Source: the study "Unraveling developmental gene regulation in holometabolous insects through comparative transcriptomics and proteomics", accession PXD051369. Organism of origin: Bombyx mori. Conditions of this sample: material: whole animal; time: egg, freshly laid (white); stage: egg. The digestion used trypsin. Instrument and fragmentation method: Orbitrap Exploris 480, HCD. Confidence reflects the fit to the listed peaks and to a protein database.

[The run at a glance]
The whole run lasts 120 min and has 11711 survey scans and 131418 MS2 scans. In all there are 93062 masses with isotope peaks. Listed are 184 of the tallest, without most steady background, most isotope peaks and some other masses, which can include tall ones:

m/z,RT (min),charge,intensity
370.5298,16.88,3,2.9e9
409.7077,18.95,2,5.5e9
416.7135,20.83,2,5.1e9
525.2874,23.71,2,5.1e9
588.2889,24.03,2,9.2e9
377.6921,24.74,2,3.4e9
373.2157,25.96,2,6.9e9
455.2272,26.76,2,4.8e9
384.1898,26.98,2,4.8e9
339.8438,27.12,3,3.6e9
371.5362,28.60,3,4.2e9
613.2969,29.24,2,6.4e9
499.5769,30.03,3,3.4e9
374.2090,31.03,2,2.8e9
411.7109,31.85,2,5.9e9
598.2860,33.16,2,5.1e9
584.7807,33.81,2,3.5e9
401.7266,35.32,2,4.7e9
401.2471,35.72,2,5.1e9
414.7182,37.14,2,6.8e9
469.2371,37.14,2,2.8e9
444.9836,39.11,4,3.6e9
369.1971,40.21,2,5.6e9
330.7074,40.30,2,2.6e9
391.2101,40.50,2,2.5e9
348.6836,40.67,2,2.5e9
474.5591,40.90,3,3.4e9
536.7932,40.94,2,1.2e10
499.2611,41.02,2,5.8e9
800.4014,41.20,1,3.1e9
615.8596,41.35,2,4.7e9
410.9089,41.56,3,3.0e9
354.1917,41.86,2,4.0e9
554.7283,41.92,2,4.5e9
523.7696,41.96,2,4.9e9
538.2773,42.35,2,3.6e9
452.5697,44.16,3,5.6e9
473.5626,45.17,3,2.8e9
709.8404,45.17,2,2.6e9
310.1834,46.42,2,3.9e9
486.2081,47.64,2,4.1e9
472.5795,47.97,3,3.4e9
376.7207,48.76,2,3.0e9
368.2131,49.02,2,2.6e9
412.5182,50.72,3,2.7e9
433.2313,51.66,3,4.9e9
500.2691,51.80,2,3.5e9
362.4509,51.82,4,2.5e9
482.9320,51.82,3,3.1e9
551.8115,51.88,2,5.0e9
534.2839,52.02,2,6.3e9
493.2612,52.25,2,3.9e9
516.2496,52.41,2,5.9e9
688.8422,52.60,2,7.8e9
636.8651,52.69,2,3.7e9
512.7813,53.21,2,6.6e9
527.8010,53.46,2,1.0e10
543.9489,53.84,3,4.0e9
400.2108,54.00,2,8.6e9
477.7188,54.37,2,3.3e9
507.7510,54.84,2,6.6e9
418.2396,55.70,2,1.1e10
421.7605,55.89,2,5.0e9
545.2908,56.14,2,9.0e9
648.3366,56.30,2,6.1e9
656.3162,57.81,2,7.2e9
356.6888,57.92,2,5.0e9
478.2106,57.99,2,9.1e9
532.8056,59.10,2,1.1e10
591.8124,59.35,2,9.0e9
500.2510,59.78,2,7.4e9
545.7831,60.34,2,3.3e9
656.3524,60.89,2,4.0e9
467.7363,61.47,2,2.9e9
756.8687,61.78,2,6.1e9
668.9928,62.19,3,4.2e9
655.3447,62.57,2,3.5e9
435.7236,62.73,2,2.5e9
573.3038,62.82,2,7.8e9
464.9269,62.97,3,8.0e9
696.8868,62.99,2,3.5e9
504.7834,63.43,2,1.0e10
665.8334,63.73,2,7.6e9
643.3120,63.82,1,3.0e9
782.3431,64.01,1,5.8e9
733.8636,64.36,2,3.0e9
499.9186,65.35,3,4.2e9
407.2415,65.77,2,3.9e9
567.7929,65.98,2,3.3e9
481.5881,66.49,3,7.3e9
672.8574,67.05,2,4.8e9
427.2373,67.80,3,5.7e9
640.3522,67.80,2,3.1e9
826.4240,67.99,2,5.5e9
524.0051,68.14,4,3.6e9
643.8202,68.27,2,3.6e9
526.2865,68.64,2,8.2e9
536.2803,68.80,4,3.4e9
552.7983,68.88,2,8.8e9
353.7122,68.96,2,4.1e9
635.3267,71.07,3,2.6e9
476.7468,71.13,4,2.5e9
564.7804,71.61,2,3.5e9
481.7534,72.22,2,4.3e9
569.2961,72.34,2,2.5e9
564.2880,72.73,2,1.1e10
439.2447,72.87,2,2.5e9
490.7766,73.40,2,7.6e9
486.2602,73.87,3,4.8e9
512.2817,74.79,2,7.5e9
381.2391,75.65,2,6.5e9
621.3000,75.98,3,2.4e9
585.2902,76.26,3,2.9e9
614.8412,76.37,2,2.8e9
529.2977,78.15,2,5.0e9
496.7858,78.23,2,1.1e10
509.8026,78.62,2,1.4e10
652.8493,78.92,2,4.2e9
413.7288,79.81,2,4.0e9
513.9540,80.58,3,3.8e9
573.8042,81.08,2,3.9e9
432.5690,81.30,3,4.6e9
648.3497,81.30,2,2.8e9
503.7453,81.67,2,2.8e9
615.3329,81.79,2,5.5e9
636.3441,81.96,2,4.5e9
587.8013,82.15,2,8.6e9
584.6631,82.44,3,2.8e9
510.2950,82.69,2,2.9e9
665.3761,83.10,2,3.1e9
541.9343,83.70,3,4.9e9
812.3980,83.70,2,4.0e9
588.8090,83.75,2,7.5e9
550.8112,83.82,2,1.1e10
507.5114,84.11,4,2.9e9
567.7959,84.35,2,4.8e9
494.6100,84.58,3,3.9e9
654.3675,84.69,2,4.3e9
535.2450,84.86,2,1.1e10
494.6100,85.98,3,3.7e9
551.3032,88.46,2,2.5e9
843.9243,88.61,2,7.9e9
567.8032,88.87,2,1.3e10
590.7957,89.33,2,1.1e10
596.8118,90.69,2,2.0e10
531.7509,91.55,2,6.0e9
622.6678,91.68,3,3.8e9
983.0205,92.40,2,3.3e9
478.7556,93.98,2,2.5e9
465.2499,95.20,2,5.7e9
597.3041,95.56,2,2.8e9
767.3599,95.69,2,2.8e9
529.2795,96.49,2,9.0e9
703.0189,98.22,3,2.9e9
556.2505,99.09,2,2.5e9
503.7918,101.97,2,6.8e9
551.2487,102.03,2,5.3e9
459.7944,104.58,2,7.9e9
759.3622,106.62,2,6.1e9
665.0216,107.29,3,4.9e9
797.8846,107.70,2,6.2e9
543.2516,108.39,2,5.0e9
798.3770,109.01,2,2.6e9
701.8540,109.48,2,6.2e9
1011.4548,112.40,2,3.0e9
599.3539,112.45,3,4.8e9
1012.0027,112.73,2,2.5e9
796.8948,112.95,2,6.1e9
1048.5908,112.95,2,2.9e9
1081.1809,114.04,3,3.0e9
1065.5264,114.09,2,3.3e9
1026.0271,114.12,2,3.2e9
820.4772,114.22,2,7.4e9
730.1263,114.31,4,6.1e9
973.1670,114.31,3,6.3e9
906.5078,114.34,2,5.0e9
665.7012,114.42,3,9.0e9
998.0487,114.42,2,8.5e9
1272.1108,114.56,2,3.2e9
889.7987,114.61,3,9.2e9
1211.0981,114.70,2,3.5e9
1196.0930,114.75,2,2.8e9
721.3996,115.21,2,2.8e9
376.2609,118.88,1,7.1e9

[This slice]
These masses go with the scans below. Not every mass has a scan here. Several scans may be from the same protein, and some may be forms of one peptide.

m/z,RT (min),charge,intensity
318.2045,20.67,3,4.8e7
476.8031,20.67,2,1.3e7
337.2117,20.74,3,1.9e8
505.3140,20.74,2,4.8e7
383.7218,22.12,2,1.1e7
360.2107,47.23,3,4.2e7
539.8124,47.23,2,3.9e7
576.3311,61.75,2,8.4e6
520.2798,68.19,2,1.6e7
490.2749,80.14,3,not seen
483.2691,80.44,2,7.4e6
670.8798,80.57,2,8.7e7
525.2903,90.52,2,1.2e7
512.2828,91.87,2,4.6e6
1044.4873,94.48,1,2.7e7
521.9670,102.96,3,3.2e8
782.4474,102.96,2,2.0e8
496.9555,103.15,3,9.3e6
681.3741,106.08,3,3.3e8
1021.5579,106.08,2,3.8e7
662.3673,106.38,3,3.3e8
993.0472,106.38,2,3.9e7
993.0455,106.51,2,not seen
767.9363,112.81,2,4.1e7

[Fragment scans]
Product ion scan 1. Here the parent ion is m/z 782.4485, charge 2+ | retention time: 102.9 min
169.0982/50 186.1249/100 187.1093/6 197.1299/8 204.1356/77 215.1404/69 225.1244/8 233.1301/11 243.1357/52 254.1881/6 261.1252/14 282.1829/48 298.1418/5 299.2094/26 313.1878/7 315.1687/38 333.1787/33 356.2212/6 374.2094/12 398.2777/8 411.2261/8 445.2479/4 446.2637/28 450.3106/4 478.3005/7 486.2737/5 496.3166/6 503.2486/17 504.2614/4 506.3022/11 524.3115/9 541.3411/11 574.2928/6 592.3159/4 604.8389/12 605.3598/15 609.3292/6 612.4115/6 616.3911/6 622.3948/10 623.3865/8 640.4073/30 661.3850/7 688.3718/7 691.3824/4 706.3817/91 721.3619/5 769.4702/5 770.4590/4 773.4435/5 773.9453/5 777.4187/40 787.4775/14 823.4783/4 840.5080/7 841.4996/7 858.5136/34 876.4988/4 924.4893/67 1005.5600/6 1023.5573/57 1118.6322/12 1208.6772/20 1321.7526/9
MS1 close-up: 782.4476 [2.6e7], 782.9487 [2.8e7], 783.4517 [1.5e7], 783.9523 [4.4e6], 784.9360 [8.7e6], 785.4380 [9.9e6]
Best candidate: EILK(cam)VFAPYLEGK (fairly high)
From: Vitellogenin (VG, Q27309)
Fragment ions: 169.0982 (internal-AP) | 186.1249 (y2-18) | 187.1093 (y2-17) | 204.1356 (y2) | 215.1404 (a2) | 225.1244 (b2-18) | 233.1301 (internal-PY-28) | 243.1357 (b2) | 261.1252 (internal-PY) | 299.2094 (internal-LK(cam)) | 315.1687 (y3-18) | 333.1787 (y3) | 356.2212 (b3) | 374.2094 (internal-PYL) | 398.2777 (internal-LK(cam)V) | 445.2479 (internal-APYL) | 446.2637 (y4) | 524.3115 (b4-17) | 541.3411 (b4) | 604.8389 (y10^2) | 609.3292 (y5) | 612.4115 (a5) | 622.3948 (b5-18) | 623.3865 (b5-17) | 640.4073 (b5) | 661.3850 (y11^2) | 688.3718 (y6-18) | 706.3817 (y6) | 769.4702 (b6-18) | 773.4435 (p-18^2) | 773.9453 (p-18^2+i) | 777.4187 (y7) | 787.4775 (b6) | 840.5080 (b7-18) | 858.5136 (b7) | 924.4893 (y8) | 1023.5573 (y9) | 1118.6322 (b9) | 1208.6772 (y10) | 1321.7526 (y11)

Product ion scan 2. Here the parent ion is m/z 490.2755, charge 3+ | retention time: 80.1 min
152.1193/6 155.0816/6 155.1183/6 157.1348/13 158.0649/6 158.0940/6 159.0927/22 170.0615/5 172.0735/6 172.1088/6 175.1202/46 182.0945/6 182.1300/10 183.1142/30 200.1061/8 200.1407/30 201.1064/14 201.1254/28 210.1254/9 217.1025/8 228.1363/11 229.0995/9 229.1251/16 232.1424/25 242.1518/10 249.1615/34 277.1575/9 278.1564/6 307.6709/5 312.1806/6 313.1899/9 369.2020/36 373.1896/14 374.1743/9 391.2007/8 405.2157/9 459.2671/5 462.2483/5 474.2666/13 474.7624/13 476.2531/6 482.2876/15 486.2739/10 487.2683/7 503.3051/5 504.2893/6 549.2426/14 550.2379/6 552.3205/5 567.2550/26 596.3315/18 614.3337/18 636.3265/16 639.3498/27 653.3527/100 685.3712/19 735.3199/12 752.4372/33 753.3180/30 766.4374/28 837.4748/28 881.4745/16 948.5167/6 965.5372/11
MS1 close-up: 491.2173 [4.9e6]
Best candidate: QVYIQAIGNLGHR (high)
From: Vitellogenin (VG, Q27309)
Fragment ions: 158.0940 (y1-17) | 172.0735 (internal-GN) | 172.1088 (internal-QA-28) | 175.1202 (y1) | 200.1061 (internal-QA) | 200.1407 (a2) | 210.1254 (b2-18) | 228.1363 (b2) | 242.1518 (internal-IQ) | 249.1615 (internal-YI-28) | 277.1575 (internal-YI) | 312.1806 (y2) | 313.1899 (internal-IQA) | 369.2020 (y3) | 373.1896 (b3-18) | 374.1743 (b3-17) | 391.2007 (b3) | 405.2157 (internal-YIQ) | 474.7624 (y9-17^2) | 476.2531 (internal-YIQA) | 482.2876 (y4) | 486.2739 (b4-18) | 504.2893 (b4) | 596.3315 (y5) | 614.3337 (b5-18) | 636.3265 (y6-17) | 653.3527 (y6) | 685.3712 (b6-18) | 766.4374 (y7) | 837.4748 (y8) | 948.5167 (y9-17) | 965.5372 (y9)

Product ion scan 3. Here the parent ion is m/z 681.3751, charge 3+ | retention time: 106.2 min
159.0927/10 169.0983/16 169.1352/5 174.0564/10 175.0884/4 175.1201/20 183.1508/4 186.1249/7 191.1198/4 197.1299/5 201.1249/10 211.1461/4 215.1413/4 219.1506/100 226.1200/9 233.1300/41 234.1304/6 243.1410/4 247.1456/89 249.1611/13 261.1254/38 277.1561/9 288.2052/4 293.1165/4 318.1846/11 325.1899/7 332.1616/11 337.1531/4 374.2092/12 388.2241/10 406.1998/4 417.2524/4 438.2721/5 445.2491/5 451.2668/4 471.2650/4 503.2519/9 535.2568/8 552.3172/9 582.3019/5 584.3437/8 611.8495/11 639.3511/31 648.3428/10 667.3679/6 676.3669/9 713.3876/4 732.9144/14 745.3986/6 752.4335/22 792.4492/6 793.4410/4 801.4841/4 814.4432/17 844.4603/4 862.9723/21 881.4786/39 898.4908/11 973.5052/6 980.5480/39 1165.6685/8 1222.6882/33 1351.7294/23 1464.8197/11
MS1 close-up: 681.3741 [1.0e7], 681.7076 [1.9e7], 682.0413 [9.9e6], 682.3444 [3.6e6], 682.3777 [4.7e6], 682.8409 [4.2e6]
Best candidate: VFAPYLEGK(cam)VEISTYLR (fairly high)
From: Vitellogenin (VG, Q27309)
Fragment ions: 169.0983 (internal-AP) | 175.1201 (y1) | 201.1249 (internal-IS) | 219.1506 (a2) | 233.1300 (internal-PY-28) | 247.1456 (b2) | 249.1611 (internal-YL-28) | 261.1254 (internal-PY) | 277.1561 (internal-YL) | 288.2052 (y2) | 318.1846 (b3) | 332.1616 (internal-APY) | 374.2092 (internal-PYL) | 406.1998 (internal-YLE) | 445.2491 (internal-APYL) | 451.2668 (y3) | 503.2519 (internal-PYLE) | 552.3172 (y4) | 611.8495 (y10^2) | 639.3511 (y5) | 667.3679 (y11-18^2) | 676.3669 (y11^2) | 732.9144 (y12^2) | 745.3986 (internal-PYLEGK(cam)) | 752.4335 (y6) | 814.4432 (y13^2) | 862.9723 (y14^2) | 881.4786 (y7) | 898.4908 (y15^2) | 980.5480 (y8) | 1165.6685 (y9) | 1222.6882 (y10) | 1351.7294 (y11) | 1464.8197 (y12)

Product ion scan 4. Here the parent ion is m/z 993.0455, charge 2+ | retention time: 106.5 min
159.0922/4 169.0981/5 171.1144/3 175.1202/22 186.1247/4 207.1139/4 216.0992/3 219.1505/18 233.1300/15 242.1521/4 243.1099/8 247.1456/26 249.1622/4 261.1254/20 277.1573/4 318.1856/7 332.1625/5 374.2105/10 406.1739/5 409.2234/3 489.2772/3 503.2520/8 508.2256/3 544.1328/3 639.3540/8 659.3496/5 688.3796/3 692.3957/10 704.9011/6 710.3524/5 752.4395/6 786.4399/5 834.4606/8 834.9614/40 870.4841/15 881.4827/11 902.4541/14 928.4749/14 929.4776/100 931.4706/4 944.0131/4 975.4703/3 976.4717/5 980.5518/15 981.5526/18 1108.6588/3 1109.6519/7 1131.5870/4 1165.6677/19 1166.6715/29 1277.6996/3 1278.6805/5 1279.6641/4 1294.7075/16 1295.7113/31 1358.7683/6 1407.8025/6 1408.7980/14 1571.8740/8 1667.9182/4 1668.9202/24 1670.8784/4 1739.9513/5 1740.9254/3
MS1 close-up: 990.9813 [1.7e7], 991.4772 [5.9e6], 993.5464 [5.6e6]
Compared with scan 3, this peptide measures about 57.03 Da lighter. Shared peaks include scan 3's b2, b3, y1, y5, y6, y7 and y8. Shifted by that mass, divided by the ion's charge: that scan's y9 to 1108.6588, y10 to 1165.6677, y11 to 1294.7075, y12 to 1407.8025, y14^2 to 834.4606.
Best candidate: VFAPYLEGKVEISTYLR (high)
From: Vitellogenin (VG, Q27309)
Fragment ions: 175.1202 (y1) | 219.1505 (a2) | 247.1456 (b2) | 318.1856 (b3) | 332.1625 (internal-APY) | 374.2105 (internal-PYL) | 503.2520 (internal-PYLE) | 639.3540 (y5) | 752.4395 (y6) | 834.4606 (y14^2) | 881.4827 (y7) | 980.5518 (y8) | 981.5526 (y8+i) | 1108.6588 (y9) | 1165.6677 (y10) | 1277.6996 (y11-17) | 1294.7075 (y11) | 1407.8025 (y12) | 1667.9182 (y14)

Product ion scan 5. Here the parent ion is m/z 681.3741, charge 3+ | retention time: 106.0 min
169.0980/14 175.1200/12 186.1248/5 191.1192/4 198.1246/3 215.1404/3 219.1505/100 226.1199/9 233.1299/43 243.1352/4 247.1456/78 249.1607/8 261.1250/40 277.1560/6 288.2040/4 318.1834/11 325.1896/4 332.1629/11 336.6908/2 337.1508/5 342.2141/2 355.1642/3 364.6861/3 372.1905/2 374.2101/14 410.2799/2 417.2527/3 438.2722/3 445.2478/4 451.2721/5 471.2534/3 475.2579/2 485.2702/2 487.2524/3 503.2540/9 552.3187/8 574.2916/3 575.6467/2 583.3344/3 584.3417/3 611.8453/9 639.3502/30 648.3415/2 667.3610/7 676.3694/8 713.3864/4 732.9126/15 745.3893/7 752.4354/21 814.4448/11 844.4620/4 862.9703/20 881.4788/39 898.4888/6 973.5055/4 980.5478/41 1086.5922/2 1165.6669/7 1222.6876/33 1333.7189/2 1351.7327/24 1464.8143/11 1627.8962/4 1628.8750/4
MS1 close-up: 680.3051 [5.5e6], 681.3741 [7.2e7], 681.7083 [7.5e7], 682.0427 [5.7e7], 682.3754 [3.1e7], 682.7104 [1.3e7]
Same precursor as scan 3 and at about the same time. Shared peaks include that scan's y10^2, y11, y11^2, y12, y12^2, y13^2, y14^2 and y15^2.
Best candidate: VFAPYLEGK(cam)VEISTYLR (fairly high)
From: Vitellogenin (VG, Q27309)
Fragment ions: 169.0980 (internal-AP) | 175.1200 (y1) | 215.1404 (internal-LE-28) | 219.1505 (a2) | 233.1299 (internal-PY-28) | 243.1352 (internal-LE) | 247.1456 (b2) | 249.1607 (internal-YL-28) | 261.1250 (internal-PY) | 277.1560 (internal-YL) | 288.2040 (y2) | 318.1834 (b3) | 332.1629 (internal-APY) | 342.2141 (internal-GK(cam)V) | 372.1905 (internal-EGK(cam)) | 374.2101 (internal-PYL) | 445.2478 (internal-APYL) | 451.2721 (y3) | 503.2540 (internal-PYLE) | 552.3187 (y4) | 575.6467 (y14^3) | 583.3344 (y9^2) | 611.8453 (y10^2) | 639.3502 (y5) | 667.3610 (y11-18^2) | 676.3694 (y11^2) | 732.9126 (y12^2) | 745.3893 (internal-PYLEGK(cam)) | 752.4354 (y6) | 814.4448 (y13^2) | 862.9703 (y14^2) | 881.4788 (y7) | 898.4888 (y15^2) | 980.5478 (y8) | 1165.6669 (y9) | 1222.6876 (y10) | 1333.7189 (y11-18) | 1351.7327 (y11) | 1464.8143 (y12)

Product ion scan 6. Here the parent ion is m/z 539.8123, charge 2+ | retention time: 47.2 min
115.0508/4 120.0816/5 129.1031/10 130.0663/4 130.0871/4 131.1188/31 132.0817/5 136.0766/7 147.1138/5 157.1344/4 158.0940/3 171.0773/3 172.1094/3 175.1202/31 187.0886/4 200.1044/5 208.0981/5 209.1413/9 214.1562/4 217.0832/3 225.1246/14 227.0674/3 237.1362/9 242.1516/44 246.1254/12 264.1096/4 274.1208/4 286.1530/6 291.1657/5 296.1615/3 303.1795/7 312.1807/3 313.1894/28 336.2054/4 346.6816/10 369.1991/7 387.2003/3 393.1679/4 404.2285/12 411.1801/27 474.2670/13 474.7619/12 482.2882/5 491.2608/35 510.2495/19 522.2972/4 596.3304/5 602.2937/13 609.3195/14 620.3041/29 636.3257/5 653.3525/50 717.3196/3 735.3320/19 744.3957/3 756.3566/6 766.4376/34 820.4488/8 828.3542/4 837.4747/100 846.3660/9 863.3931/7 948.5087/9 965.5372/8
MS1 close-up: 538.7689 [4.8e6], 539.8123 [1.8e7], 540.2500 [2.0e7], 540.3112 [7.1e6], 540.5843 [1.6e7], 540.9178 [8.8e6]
Compared with scan 2, this peptide measures about 390.19 Da lighter. Recurring here: scan 2's y2, y3, y4, y5, y6, y7, y8 and y9.
Best candidate: IQAIGNLGHR (high)
From: Vitellogenin (VG, Q27309)
Fragment ions: 158.0940 (y1-17) | 172.1094 (internal-QA-28) | 175.1202 (y1) | 200.1044 (internal-QA) | 214.1562 (a2) | 225.1246 (b2-17) | 242.1516 (b2) | 296.1615 (b3-17) | 312.1807 (y2) | 313.1894 (b3) | 369.1991 (y3) | 474.7619 (y9-17^2) | 482.2882 (y4) | 596.3304 (y5) | 636.3257 (y6-17) | 653.3525 (y6) | 766.4376 (y7) | 820.4488 (y8-17) | 837.4747 (y8) | 948.5087 (y9-17) | 965.5372 (y9)

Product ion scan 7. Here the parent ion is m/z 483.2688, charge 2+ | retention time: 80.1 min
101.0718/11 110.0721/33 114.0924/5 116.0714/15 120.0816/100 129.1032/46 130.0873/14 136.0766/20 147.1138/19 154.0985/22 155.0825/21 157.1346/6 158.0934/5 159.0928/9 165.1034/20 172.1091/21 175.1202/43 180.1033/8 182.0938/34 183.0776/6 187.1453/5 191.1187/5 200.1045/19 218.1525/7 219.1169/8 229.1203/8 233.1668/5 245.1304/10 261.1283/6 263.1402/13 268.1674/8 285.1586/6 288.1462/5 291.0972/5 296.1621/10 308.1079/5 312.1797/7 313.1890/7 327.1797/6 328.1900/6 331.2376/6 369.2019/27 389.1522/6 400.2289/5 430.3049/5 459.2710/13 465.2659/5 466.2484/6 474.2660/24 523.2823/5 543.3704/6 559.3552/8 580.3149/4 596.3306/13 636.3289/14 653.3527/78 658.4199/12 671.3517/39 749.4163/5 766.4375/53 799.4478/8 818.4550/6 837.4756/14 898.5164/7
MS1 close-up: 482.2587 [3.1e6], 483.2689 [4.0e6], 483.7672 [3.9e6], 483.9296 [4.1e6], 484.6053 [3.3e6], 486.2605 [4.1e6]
Relative to scan 6, the neutral mass is about 113.09 Da lighter. Shared peaks include that scan's y1, y2, y3, y5, y6, y7 and y8. Moved by the same mass: that scan's b3 to 200.1045 (b2 here).
Best candidate: QAIGNLGHR (high)
From: Vitellogenin (VG, Q27309)
Fragment ions: 101.0718 (a1) | 110.0721 (imm(H)) | 158.0934 (y1-17) | 172.1091 (a2) | 175.1202 (y1) | 182.0938 (b2-18) | 183.0776 (b2-17) | 200.1045 (b2) | 285.1586 (internal-IGN) | 296.1621 (b3-17) | 312.1797 (y2) | 313.1890 (b3) | 327.1797 (y6^2) | 369.2019 (y3) | 466.2484 (b5-18) | 474.2660 (p-18^2) | 580.3149 (b6-17) | 596.3306 (y5) | 636.3289 (y6-17) | 653.3527 (y6) | 749.4163 (y7-17) | 766.4375 (y7) | 837.4756 (y8)

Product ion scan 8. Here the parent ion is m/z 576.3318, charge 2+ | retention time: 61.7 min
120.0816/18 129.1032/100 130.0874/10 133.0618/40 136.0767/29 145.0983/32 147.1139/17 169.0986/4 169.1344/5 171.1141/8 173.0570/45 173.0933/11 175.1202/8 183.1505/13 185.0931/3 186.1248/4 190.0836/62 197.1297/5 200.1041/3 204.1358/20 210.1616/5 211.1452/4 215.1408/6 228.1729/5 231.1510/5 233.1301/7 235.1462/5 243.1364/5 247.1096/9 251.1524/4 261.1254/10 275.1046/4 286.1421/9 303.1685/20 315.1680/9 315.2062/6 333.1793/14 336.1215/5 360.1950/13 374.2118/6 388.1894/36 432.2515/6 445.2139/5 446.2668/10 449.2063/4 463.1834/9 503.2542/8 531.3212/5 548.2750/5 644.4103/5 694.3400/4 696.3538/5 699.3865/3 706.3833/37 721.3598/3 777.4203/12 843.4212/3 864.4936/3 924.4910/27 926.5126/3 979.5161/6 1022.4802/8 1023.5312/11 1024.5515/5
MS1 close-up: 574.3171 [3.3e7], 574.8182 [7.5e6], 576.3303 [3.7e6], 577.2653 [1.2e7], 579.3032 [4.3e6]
Compared with scan 1, the neutral mass is about 412.23 Da lighter. Recurring here: that scan's y2, y3, y4, y6, y7 and y8. Moved by the same mass: that scan's b5 to 228.1729 (b2 here).
Best candidate: KVFAPYLEGK (high)
From: Vitellogenin (VG, Q27309)
Fragment ions: 120.0816 (imm(F)) | 129.1032 (y1-18) | 130.0874 (y1-17) | 136.0767 (imm(Y)) | 147.1139 (y1) | 186.1248 (y2-18) | 204.1358 (y2) | 210.1616 (b2-18) | 211.1452 (b2-17) | 228.1729 (b2) | 315.1680 (y3-18) | 333.1793 (y3) | 374.2118 (internal-PYL) | 446.2668 (y4) | 503.2542 (internal-PYLE) | 706.3833 (y6) | 777.4203 (y7) | 924.4910 (y8)

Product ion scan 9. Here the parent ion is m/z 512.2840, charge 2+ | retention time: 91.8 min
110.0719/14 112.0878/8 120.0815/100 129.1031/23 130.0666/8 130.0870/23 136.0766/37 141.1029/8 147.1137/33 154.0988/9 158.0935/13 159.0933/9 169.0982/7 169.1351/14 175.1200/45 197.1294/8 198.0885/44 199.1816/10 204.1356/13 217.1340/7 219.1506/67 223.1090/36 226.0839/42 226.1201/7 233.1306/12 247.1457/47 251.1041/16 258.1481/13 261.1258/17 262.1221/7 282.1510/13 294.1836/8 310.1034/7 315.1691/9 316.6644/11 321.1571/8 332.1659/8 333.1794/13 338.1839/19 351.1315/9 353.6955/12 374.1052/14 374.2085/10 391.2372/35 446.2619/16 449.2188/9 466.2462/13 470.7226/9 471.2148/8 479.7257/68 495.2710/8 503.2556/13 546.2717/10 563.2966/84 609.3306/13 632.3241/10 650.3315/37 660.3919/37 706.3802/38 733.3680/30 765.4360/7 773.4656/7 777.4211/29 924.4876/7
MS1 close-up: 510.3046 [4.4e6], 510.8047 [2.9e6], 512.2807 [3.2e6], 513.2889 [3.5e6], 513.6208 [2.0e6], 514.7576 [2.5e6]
Relative to scan 8, this peptide measures about 128.10 Da lighter. Recurring here: that scan's y1, y2, y3, y4, y6, y7 and y8.
Best candidate: VFAPYLEGK (high)
From: Vitellogenin (VG, Q27309)
Fragment ions: 120.0815 (imm(F)) | 129.1031 (y1-18) | 130.0870 (y1-17) | 136.0766 (imm(Y)) | 147.1137 (y1) | 204.1356 (y2) | 219.1506 (a2) | 247.1457 (b2) | 315.1691 (y3-18) | 333.1794 (y3) | 353.6955 (y6^2) | 374.2085 (internal-PYL) | 446.2619 (y4) | 503.2556 (internal-PYLE) | 609.3306 (y5) | 706.3802 (y6) | 777.4211 (y7) | 924.4876 (y8)

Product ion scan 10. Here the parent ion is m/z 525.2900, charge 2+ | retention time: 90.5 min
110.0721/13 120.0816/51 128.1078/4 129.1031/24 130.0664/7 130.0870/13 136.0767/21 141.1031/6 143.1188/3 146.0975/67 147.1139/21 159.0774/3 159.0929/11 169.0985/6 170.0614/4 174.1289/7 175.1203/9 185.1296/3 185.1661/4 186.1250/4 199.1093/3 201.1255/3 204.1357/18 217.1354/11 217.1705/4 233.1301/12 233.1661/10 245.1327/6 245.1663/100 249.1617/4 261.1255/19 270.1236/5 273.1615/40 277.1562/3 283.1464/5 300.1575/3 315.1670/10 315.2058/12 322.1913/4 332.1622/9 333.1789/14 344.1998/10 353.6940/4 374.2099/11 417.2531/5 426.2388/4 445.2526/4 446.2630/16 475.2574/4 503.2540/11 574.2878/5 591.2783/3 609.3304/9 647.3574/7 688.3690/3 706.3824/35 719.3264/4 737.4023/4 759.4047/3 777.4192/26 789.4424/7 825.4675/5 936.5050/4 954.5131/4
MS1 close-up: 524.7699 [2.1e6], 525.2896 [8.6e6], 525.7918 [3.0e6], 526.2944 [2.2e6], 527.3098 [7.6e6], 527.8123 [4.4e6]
Against scan 9, this peptide measures about 26.01 Da heavier. Shared peaks include that scan's y1, y2, y3, y4, y5, y6, y6^2 and y7. Moved by the same mass: scan 9's b2 to 273.1615.
Best candidate: (+26)-VFAPYLEGK (fairly high)
From: Vitellogenin (VG, Q27309)
Fragment ions: 120.0816 (imm(F)) | 129.1031 (y1-18) | 130.0870 (y1-17) | 136.0767 (imm(Y)) | 141.1031 (internal-AP-28) | 147.1139 (y1) | 169.0985 (internal-AP) | 186.1250 (y2-18) | 204.1357 (y2) | 233.1301 (internal-PY-28) | 245.1663 (a2) | 249.1617 (internal-YL-28) | 261.1255 (internal-PY) | 273.1615 (b2) | 277.1562 (internal-YL) | 300.1575 (internal-LEG) | 315.1670 (y3-18) | 332.1622 (internal-APY) | 333.1789 (y3) | 344.1998 (b3) | 353.6940 (y6^2) | 374.2099 (internal-PYL) | 446.2630 (y4) | 503.2540 (internal-PYLE) | 609.3304 (y5) | 688.3690 (y6-18) | 706.3824 (y6) | 759.4047 (y7-18) | 777.4192 (y7)

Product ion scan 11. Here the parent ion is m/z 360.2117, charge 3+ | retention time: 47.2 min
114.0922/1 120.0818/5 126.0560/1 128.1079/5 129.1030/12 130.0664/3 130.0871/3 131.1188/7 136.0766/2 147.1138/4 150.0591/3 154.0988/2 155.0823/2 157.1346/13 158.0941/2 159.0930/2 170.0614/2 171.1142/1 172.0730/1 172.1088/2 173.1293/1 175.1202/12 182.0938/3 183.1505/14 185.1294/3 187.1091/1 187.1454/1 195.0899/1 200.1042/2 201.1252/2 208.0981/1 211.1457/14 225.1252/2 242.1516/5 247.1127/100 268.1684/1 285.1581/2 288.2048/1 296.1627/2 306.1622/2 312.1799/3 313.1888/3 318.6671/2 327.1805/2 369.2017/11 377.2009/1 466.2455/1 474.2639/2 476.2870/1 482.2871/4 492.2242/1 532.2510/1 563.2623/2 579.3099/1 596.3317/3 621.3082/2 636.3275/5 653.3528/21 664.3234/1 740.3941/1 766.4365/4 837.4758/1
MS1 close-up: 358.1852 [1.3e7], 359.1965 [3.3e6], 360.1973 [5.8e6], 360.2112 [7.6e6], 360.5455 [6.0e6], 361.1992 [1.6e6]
The same neutral mass as scan 6, in a different charge state and at about the same time. Recurring here: that scan's y1, y2, y3, y4, y5, y6, y7 and y8.
Best candidate: IQAIGNLGHR (high)
From: Vitellogenin (VG, Q27309)
Fragment ions: 158.0941 (y1-17) | 175.1202 (y1) | 225.1252 (b2-17) | 242.1516 (b2) | 285.1581 (internal-IGN) | 296.1627 (b3-17) | 312.1799 (y2) | 313.1888 (b3) | 318.6671 (y6-17^2) | 327.1805 (y6^2) | 369.2017 (y3) | 482.2871 (y4) | 579.3099 (y5-17) | 596.3317 (y5) | 636.3275 (y6-17) | 653.3528 (y6) | 766.4365 (y7) | 837.4758 (y8)

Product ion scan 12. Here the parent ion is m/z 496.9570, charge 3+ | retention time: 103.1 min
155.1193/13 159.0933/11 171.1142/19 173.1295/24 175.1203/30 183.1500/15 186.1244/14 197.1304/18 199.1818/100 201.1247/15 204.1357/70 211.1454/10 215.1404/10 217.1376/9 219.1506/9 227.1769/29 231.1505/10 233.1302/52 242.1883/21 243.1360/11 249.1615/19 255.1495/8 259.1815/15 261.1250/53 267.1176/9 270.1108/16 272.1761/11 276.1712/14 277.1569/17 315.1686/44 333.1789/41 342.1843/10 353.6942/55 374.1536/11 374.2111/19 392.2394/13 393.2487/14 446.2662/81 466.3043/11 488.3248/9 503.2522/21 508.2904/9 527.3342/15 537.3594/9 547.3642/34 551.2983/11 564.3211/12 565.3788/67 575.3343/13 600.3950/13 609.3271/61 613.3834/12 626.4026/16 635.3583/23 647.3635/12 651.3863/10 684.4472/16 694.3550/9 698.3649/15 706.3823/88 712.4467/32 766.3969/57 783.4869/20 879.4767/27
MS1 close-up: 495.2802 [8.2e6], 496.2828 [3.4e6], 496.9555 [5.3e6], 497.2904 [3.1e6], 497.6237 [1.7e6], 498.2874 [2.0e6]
Best candidate: (pyro)-EILKVFAPYLEGK (low)
From: Vitellogenin (VG, Q27309), if the peptide is right
Fragment ions: 186.1244 (y2-18) | 197.1304 (a2) | 199.1818 (internal-IL-28) | 204.1357 (y2) | 215.1404 (internal-LE-28) | 227.1769 (internal-IL) | 233.1302 (internal-PY-28) | 242.1883 (internal-LK) | 243.1360 (internal-LE) | 249.1615 (internal-YL-28) | 261.1250 (internal-PY) | 277.1569 (internal-YL) | 315.1686 (y3-18) | 333.1789 (y3) | 353.6942 (y6^2) | 374.2111 (internal-PYL) | 392.2394 (b7^2) | 446.2662 (y4) | 466.3043 (b4) | 488.3248 (internal-LKVF) | 503.2522 (internal-PYLE) | 547.3642 (b5-18) | 565.3788 (b5) | 609.3271 (y5) | 684.4472 (a6) | 706.3823 (y6) | 712.4467 (b6) | 783.4869 (b7)

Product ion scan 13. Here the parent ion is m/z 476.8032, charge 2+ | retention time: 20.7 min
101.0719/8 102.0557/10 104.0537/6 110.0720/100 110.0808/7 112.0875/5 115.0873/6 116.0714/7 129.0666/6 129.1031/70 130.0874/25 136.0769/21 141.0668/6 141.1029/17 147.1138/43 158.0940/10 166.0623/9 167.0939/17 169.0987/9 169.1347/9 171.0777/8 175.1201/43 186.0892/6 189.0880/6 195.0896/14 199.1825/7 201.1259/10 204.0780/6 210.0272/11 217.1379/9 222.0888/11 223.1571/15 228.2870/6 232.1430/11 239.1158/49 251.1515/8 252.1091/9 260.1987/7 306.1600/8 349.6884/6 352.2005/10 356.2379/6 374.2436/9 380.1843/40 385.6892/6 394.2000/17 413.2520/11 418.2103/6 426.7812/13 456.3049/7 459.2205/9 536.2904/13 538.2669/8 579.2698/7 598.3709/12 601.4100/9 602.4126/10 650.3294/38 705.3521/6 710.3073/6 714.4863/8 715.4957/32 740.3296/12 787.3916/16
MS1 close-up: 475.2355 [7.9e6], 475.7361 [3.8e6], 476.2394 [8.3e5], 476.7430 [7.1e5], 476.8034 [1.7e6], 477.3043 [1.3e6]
Best candidate: THIVKNLK (high)
From: Vitellogenin (VG, Q27309)
Fragment ions: 110.0720 (imm(H)) | 129.1031 (y1-18) | 130.0874 (y1-17) | 147.1138 (y1) | 239.1158 (b2) | 260.1987 (y2) | 352.2005 (b3) | 374.2436 (y3) | 601.4100 (y5) | 714.4863 (y6)

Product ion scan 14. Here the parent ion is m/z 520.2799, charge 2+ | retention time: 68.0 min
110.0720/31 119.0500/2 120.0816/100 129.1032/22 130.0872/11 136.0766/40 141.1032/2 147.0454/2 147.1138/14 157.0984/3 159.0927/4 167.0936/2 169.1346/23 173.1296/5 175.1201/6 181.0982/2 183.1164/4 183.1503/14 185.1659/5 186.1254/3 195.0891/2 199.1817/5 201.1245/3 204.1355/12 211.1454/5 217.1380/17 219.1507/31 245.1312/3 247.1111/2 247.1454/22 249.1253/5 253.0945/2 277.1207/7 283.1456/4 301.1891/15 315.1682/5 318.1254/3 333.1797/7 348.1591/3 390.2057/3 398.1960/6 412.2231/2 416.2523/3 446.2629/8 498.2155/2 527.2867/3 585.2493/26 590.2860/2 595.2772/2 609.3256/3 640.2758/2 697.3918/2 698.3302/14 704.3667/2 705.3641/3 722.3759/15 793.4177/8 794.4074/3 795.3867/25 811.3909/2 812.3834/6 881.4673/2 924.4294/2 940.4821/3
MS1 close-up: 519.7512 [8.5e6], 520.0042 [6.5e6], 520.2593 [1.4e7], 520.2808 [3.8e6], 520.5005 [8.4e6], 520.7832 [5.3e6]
Relative to scan 9, the neutral mass is about 15.99 Da heavier. Shared peaks include that scan's b2, y1, y2, y3, y4 and y5. Moved by the same mass: that scan's y6 to 722.3759, y7 to 793.4177, y8 to 940.4821.
Best candidate: VFAP(ox)YLEGK (fairly high)
From: Vitellogenin (VG, Q27309)
Fragment ions: 120.0816 (imm(F)) | 129.1032 (y1-18) | 130.0872 (y1-17) | 136.0766 (imm(Y)) | 147.1138 (y1) | 186.1254 (y2-18) | 204.1355 (y2) | 219.1507 (a2) | 247.1454 (b2) | 249.1253 (internal-P(ox)Y-28) | 277.1207 (internal-P(ox)Y) | 315.1682 (y3-18) | 333.1797 (y3) | 348.1591 (internal-AP(ox)Y) | 390.2057 (internal-P(ox)YL) | 446.2629 (y4) | 609.3256 (y5) | 704.3667 (y6-18) | 722.3759 (y6) | 793.4177 (y7) | 940.4821 (y8)

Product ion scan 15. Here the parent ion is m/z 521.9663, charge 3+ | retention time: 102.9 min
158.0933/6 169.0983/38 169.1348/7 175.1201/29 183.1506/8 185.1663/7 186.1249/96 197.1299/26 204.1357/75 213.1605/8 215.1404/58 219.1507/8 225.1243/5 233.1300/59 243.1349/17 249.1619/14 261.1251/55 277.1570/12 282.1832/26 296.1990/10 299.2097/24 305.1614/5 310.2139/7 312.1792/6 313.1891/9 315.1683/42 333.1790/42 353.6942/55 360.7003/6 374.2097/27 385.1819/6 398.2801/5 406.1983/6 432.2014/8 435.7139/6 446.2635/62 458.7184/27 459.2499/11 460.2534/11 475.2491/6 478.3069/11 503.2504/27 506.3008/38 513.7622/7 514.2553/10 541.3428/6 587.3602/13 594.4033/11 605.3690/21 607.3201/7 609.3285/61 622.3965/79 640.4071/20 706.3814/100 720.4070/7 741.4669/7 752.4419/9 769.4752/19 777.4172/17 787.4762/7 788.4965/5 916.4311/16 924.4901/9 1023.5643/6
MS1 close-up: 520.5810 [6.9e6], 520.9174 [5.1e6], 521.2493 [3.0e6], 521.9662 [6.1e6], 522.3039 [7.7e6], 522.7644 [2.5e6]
The same neutral mass as scan 1, at another charge and at about the same time. Shared peaks include that scan's y2, y3, y4, y5, y6, y7, y8 and y9.
Best candidate: EILK(cam)VFAPYLEGK (medium)
From: Vitellogenin (VG, Q27309), if the peptide is right
Fragment ions: 169.0983 (internal-AP) | 186.1249 (y2-18) | 204.1357 (y2) | 215.1404 (a2) | 225.1243 (b2-18) | 233.1300 (internal-PY-28) | 243.1349 (b2) | 249.1619 (internal-YL-28) | 261.1251 (internal-PY) | 277.1570 (internal-YL) | 299.2097 (internal-LK(cam)) | 315.1683 (y3-18) | 333.1790 (y3) | 353.6942 (y6^2) | 374.2097 (internal-PYL) | 398.2801 (internal-LK(cam)V) | 406.1983 (internal-YLE) | 446.2635 (y4) | 503.2504 (internal-PYLE) | 541.3428 (b4) | 609.3285 (y5) | 622.3965 (b5-18) | 640.4071 (b5) | 706.3814 (y6) | 777.4172 (y7) | 787.4762 (b6) | 924.4901 (y8) | 1023.5643 (y9)

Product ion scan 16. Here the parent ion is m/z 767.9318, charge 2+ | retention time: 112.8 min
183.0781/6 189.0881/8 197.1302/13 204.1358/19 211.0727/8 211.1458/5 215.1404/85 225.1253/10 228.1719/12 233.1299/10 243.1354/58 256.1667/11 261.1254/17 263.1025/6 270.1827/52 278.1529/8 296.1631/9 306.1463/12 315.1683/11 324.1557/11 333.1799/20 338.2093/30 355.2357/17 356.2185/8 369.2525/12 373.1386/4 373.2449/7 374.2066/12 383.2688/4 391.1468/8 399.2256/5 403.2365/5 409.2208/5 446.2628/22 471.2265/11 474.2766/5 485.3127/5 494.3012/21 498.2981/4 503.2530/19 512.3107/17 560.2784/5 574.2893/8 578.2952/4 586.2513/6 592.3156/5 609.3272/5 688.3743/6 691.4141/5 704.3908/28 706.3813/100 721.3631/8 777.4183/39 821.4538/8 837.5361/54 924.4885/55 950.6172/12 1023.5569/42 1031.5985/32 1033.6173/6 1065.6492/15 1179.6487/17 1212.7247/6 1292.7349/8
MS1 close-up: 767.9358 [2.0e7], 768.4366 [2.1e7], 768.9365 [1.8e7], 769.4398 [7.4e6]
Relative to scan 1, the neutral mass is about 29.03 Da lighter. Shared peaks include that scan's y2, y3, y4, y5, y6, y7, y8 and y9. Moved by the same mass: that scan's b4 to 512.3107, y10 to 1179.6487, y11 to 1292.7349.
Best candidate: EILK(fo)VFAPYLEGK (fairly high)
From: Vitellogenin (VG, Q27309)
Fragment ions: 204.1358 (y2) | 215.1404 (a2) | 225.1253 (b2-18) | 228.1719 (internal-K(fo)V-28) | 233.1299 (internal-PY-28) | 243.1354 (b2) | 256.1667 (internal-K(fo)V) | 261.1254 (internal-PY) | 270.1827 (internal-LK(fo)) | 315.1683 (y3-18) | 333.1799 (y3) | 338.2093 (b3-18) | 356.2185 (b3) | 369.2525 (internal-LK(fo)V) | 374.2066 (internal-PYL) | 383.2688 (internal-ILK(fo)) | 403.2365 (internal-K(fo)VF) | 446.2628 (y4) | 474.2766 (internal-K(fo)VFA) | 494.3012 (b4-18) | 503.2530 (internal-PYLE) | 512.3107 (b4) | 560.2784 (internal-PYLEG) | 609.3272 (y5) | 688.3743 (y6-18) | 706.3813 (y6) | 777.4183 (y7) | 924.4885 (y8) | 1023.5569 (y9) | 1179.6487 (y10) | 1292.7349 (y11)

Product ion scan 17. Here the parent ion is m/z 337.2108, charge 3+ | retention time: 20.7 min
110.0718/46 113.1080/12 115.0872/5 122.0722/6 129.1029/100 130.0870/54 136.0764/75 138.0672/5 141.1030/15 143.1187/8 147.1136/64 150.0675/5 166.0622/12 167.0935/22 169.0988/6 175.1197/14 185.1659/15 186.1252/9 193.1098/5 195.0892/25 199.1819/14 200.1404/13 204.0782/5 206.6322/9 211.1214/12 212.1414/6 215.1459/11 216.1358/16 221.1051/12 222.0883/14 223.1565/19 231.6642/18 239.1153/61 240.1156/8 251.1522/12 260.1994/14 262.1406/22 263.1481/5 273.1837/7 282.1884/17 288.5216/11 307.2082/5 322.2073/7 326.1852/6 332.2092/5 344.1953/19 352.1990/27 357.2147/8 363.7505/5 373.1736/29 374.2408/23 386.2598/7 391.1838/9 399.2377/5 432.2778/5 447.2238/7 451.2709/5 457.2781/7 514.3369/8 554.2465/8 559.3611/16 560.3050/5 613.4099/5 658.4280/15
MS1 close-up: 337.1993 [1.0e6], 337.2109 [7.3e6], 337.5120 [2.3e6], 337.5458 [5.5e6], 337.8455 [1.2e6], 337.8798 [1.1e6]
Against scan 13, this peptide measures about 57.02 Da heavier. The peaks in common include scan 13's b2, b3, y1, y2 and y3. Shifted by that mass: scan 13's y5 to 658.4280.
Best candidate: THIVK(cam)NLK (medium)
From: Vitellogenin (VG, Q27309), if the peptide is right
Fragment ions: 110.0718 (imm(H)) | 129.1029 (y1-18) | 130.0870 (y1-17) | 147.1136 (y1) | 211.1214 (a2) | 221.1051 (b2-18) | 239.1153 (b2) | 260.1994 (y2) | 352.1990 (b3) | 357.2147 (y3-17) | 374.2408 (y3) | 386.2598 (y6^2) | 399.2377 (internal-VK(cam)N) | 451.2709 (b4) | 559.3611 (y4) | 658.4280 (y5)

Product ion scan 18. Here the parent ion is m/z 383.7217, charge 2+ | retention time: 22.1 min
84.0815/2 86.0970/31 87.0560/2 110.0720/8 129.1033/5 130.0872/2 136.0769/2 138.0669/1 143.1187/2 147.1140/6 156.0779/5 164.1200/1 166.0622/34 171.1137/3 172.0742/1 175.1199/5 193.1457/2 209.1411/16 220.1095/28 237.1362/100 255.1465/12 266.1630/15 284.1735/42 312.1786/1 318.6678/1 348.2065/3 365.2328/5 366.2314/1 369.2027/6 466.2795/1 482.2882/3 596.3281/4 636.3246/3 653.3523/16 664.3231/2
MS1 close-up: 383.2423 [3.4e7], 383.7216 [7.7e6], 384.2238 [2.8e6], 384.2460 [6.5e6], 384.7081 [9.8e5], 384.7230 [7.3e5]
Against scan 7, this peptide measures about 199.09 Da lighter. Shared peaks include scan 7's y1, y2, y3, y5 and y6.
Best candidate: IGNLGHR (fairly high)
From: Vitellogenin (VG, Q27309)
Fragment ions: 86.0970 (imm(L/I)) | 87.0560 (imm(N)) | 110.0720 (imm(H)) | 143.1187 (a2) | 171.1137 (b2) | 175.1199 (y1) | 312.1786 (y2) | 318.6678 (y6-17^2) | 369.2027 (y3) | 482.2882 (y4) | 596.3281 (y5) | 636.3246 (y6-17) | 653.3523 (y6)

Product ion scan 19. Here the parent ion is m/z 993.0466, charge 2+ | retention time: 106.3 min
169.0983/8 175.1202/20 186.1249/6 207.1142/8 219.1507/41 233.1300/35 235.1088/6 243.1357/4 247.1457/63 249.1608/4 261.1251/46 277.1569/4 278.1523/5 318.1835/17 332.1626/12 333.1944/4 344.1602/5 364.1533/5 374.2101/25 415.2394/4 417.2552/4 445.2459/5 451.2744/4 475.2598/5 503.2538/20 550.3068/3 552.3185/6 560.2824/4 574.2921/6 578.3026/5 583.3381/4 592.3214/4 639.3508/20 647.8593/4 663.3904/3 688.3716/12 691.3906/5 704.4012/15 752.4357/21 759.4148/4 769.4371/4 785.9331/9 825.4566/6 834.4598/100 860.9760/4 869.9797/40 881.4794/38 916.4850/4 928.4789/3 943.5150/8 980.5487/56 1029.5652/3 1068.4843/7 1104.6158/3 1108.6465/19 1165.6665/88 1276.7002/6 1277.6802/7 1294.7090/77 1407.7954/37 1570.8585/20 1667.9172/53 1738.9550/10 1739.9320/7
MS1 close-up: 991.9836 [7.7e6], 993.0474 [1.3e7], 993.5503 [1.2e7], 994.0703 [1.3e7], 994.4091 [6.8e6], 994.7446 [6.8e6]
Same precursor as scan 4 and at about the same time. Recurring here: scan 4's y7, y8, y9, y10, y11, y12, y14 and y14^2.
Best candidate: VFAPYLEGKVEISTYLR (high)
From: Vitellogenin (VG, Q27309)
Fragment ions: 169.0983 (internal-AP) | 175.1202 (y1) | 186.1249 (internal-GK) | 219.1507 (a2) | 233.1300 (internal-PY-28) | 243.1357 (internal-LE) | 247.1457 (b2) | 249.1608 (internal-YL-28) | 261.1251 (internal-PY) | 277.1569 (internal-YL) | 318.1835 (b3) | 332.1626 (internal-APY) | 374.2101 (internal-PYL) | 415.2394 (b4) | 445.2459 (internal-APYL) | 451.2744 (y3) | 503.2538 (internal-PYLE) | 550.3068 (a5) | 552.3185 (y4) | 578.3026 (b5) | 583.3381 (y10^2) | 639.3508 (y5) | 647.8593 (y11^2) | 663.3904 (a6) | 688.3716 (internal-PYLEGK) | 691.3906 (b6) | 704.4012 (y12^2) | 752.4357 (y6) | 785.9331 (y13^2) | 825.4566 (y14-18^2) | 834.4598 (y14^2) | 860.9760 (y15-18^2) | 869.9797 (y15^2) | 881.4794 (y7) | 943.5150 (y16^2) | 980.5487 (y8) | 1104.6158 (b10) | 1108.6465 (y9) | 1165.6665 (y10) | 1276.7002 (y11-18) | 1277.6802 (y11-17) | 1294.7090 (y11) | 1407.7954 (y12) | 1570.8585 (y13) | 1667.9172 (y14) | 1738.9550 (y15)

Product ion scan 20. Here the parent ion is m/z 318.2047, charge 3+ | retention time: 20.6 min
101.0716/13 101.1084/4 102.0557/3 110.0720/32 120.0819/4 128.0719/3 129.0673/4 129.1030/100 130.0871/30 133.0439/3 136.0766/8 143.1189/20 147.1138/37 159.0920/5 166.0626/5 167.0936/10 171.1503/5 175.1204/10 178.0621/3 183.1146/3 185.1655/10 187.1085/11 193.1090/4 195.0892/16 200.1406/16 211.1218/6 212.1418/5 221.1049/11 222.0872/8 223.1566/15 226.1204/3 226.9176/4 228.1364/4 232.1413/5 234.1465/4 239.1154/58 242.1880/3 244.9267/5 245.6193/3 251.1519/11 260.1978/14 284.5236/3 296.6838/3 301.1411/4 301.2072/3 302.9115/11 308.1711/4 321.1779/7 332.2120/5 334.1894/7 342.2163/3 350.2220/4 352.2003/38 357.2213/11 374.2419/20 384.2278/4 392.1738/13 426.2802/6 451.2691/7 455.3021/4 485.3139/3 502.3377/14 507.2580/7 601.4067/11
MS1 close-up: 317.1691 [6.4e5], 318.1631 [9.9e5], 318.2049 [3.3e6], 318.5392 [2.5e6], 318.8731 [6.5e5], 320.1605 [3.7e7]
The same neutral mass as scan 13, at another charge and at about the same time. Recurring here: that scan's b2, b3, y1, y2, y3 and y5.
Best candidate: THIVKNLK (high)
From: Vitellogenin (VG, Q27309)
Fragment ions: 101.1084 (imm(K)) | 110.0720 (imm(H)) | 129.1030 (y1-18) | 130.0871 (y1-17) | 147.1138 (y1) | 200.1406 (internal-NL-28) | 211.1218 (a2) | 221.1049 (b2-18) | 223.1566 (internal-HI-28) | 228.1364 (internal-NL) | 239.1154 (b2) | 242.1880 (y2-18) | 251.1519 (internal-HI) | 260.1978 (y2) | 284.5236 (y7^3) | 301.2072 (y5^2) | 334.1894 (b3-18) | 342.2163 (internal-VKN) | 350.2220 (internal-HIV) | 352.2003 (b3) | 374.2419 (y3) | 426.2802 (y7^2) | 451.2691 (b4) | 455.3021 (internal-IVKN) | 485.3139 (y4-17) | 502.3377 (y4) | 601.4067 (y5)

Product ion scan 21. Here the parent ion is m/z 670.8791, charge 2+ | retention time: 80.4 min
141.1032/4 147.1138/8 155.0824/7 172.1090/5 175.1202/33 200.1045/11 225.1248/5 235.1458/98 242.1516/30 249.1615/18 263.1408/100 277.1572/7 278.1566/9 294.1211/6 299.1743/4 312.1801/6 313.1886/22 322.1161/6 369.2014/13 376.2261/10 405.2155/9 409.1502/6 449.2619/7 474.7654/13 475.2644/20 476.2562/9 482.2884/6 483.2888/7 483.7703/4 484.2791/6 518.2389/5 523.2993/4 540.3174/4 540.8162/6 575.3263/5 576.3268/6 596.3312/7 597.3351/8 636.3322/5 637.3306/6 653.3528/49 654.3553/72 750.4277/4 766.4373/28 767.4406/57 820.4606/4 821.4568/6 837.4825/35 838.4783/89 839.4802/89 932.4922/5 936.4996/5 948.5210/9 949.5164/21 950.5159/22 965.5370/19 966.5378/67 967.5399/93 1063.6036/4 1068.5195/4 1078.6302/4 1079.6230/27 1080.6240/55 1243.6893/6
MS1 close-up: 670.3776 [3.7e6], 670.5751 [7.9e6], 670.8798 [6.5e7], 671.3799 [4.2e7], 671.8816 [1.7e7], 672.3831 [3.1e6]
Compared with scan 2, the neutral mass is about 128.06 Da lighter. Recurring here: scan 2's y2, y3, y4, y5, y6, y7, y8 and y9. Moved by the same mass: that scan's b3 to 263.1408 (b2 here), b4 to 376.2261 (b3 here).
Best candidate: VYIQAIGNLGHR (high)
From: Vitellogenin (VG, Q27309)
Fragment ions: 175.1202 (y1) | 235.1458 (a2) | 242.1516 (internal-AIG) | 263.1408 (b2) | 312.1801 (y2) | 313.1886 (internal-IQA) | 369.2014 (y3) | 376.2261 (b3) | 405.2155 (internal-YIQ) | 476.2562 (internal-YIQA) | 482.2884 (y4) | 575.3263 (b5) | 596.3312 (y5) | 636.3322 (y6-17) | 653.3528 (y6) | 766.4373 (y7) | 837.4825 (y8) | 965.5370 (y9) | 1078.6302 (y10)

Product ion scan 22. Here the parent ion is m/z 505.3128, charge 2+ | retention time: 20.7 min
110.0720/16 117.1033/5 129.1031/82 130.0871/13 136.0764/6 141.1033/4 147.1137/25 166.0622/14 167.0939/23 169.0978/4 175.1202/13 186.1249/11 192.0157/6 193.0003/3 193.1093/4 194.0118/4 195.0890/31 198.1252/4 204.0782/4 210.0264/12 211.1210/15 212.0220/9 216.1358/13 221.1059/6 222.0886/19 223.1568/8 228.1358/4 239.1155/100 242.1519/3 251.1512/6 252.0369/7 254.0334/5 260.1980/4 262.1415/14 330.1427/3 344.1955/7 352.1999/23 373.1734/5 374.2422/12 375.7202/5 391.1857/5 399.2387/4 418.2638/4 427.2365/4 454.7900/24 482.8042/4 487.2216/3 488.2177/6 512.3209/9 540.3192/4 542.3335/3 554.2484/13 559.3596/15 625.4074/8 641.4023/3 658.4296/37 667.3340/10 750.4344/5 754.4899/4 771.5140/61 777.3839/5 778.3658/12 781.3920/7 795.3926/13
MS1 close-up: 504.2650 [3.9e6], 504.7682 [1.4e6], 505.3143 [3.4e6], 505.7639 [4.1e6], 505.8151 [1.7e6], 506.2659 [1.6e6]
Compared with scan 20, this peptide measures about 57.02 Da heavier. Shared peaks include that scan's b2, b3, y1, y2 and y3. Shifted by that mass, divided by the ion's charge: scan 20's y4 to 559.3596, y5 to 658.4296, y7^2 to 454.7900.
Best candidate: THIVK(cam)NLK (fairly high)
From: Vitellogenin (VG, Q27309)
Fragment ions: 110.0720 (imm(H)) | 129.1031 (y1-18) | 130.0871 (y1-17) | 147.1137 (y1) | 211.1210 (a2) | 221.1059 (b2-18) | 223.1568 (internal-HI-28) | 228.1358 (internal-NL) | 239.1155 (b2) | 251.1512 (internal-HI) | 260.1980 (y2) | 352.1999 (b3) | 374.2422 (y3) | 375.7202 (b6^2) | 399.2387 (internal-VK(cam)N) | 454.7900 (y7^2) | 512.3209 (internal-IVK(cam)N) | 542.3335 (y4-17) | 559.3596 (y4) | 641.4023 (y5-17) | 658.4296 (y5) | 750.4344 (b6) | 754.4899 (y6-17) | 771.5140 (y6)

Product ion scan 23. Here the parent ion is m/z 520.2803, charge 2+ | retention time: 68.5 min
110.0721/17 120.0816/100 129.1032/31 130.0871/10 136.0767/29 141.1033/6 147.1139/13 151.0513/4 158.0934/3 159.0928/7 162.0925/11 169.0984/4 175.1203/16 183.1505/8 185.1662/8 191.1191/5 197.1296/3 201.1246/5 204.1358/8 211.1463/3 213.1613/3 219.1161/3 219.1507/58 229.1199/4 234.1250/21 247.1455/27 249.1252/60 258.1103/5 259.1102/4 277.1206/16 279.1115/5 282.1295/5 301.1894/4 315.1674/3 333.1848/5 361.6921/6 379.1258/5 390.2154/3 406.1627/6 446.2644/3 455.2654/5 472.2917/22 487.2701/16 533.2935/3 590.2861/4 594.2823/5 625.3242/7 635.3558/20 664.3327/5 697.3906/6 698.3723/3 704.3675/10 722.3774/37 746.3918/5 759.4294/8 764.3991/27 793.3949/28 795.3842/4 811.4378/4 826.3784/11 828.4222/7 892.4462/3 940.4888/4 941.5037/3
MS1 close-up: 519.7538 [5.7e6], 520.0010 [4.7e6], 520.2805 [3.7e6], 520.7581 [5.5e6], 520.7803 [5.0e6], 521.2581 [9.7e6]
Best candidate: VFAP(ox)YLEGK (low)
From: Vitellogenin (VG, Q27309), if the peptide is right
Fragment ions: 120.0816 (imm(F)) | 129.1032 (y1-18) | 130.0871 (y1-17) | 136.0767 (imm(Y)) | 147.1139 (y1) | 191.1191 (internal-FA-28) | 204.1358 (y2) | 219.1161 (internal-FA) | 219.1507 (a2) | 247.1455 (b2) | 249.1252 (internal-P(ox)Y-28) | 277.1206 (internal-P(ox)Y) | 315.1674 (y3-18) | 361.6921 (y6^2) | 446.2644 (y4) | 704.3675 (y6-18) | 722.3774 (y6) | 940.4888 (y8)

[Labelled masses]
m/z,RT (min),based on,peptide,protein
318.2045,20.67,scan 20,THIVKNLK,VG
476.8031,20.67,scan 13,THIVKNLK,VG
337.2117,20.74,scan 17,THIVK(cam)NLK (uncertain),"VG, if the peptide is right"
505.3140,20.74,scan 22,THIVK(cam)NLK,VG
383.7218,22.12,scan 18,IGNLGHR,VG
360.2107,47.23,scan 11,IQAIGNLGHR,VG
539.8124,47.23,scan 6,IQAIGNLGHR,VG
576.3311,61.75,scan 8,KVFAPYLEGK,VG
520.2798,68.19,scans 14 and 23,VFAP(ox)YLEGK,VG
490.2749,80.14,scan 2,QVYIQAIGNLGHR,VG
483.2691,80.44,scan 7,QAIGNLGHR,VG
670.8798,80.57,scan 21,VYIQAIGNLGHR,VG
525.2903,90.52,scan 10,(+26)-VFAPYLEGK,VG
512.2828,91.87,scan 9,VFAPYLEGK,VG
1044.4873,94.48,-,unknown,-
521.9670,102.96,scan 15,EILK(cam)VFAPYLEGK (uncertain),"VG, if the peptide is right"
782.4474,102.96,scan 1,EILK(cam)VFAPYLEGK,VG
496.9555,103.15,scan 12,(pyro)-EILKVFAPYLEGK (only a guess),"VG, if the peptide is right"
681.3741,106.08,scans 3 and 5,VFAPYLEGK(cam)VEISTYLR,VG
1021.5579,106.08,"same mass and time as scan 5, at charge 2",VFAPYLEGK(cam)VEISTYLR,VG
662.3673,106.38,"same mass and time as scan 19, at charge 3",VFAPYLEGKVEISTYLR,VG
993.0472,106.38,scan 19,VFAPYLEGKVEISTYLR,VG
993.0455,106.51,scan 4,VFAPYLEGKVEISTYLR,VG
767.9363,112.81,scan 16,EILK(fo)VFAPYLEGK,VG

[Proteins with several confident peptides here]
- Scans 1, 2, 3, 4, 5, 6, 7, 8, 9, 10, 11, 13, 14, 16, 18, 19, 20, 21 and 22: 10 peptides of Vitellogenin (VG, Q27309). These scans cover residues 635-676 of its 1782 residues. Scans 12, 15, 17 and 23 may belong here too.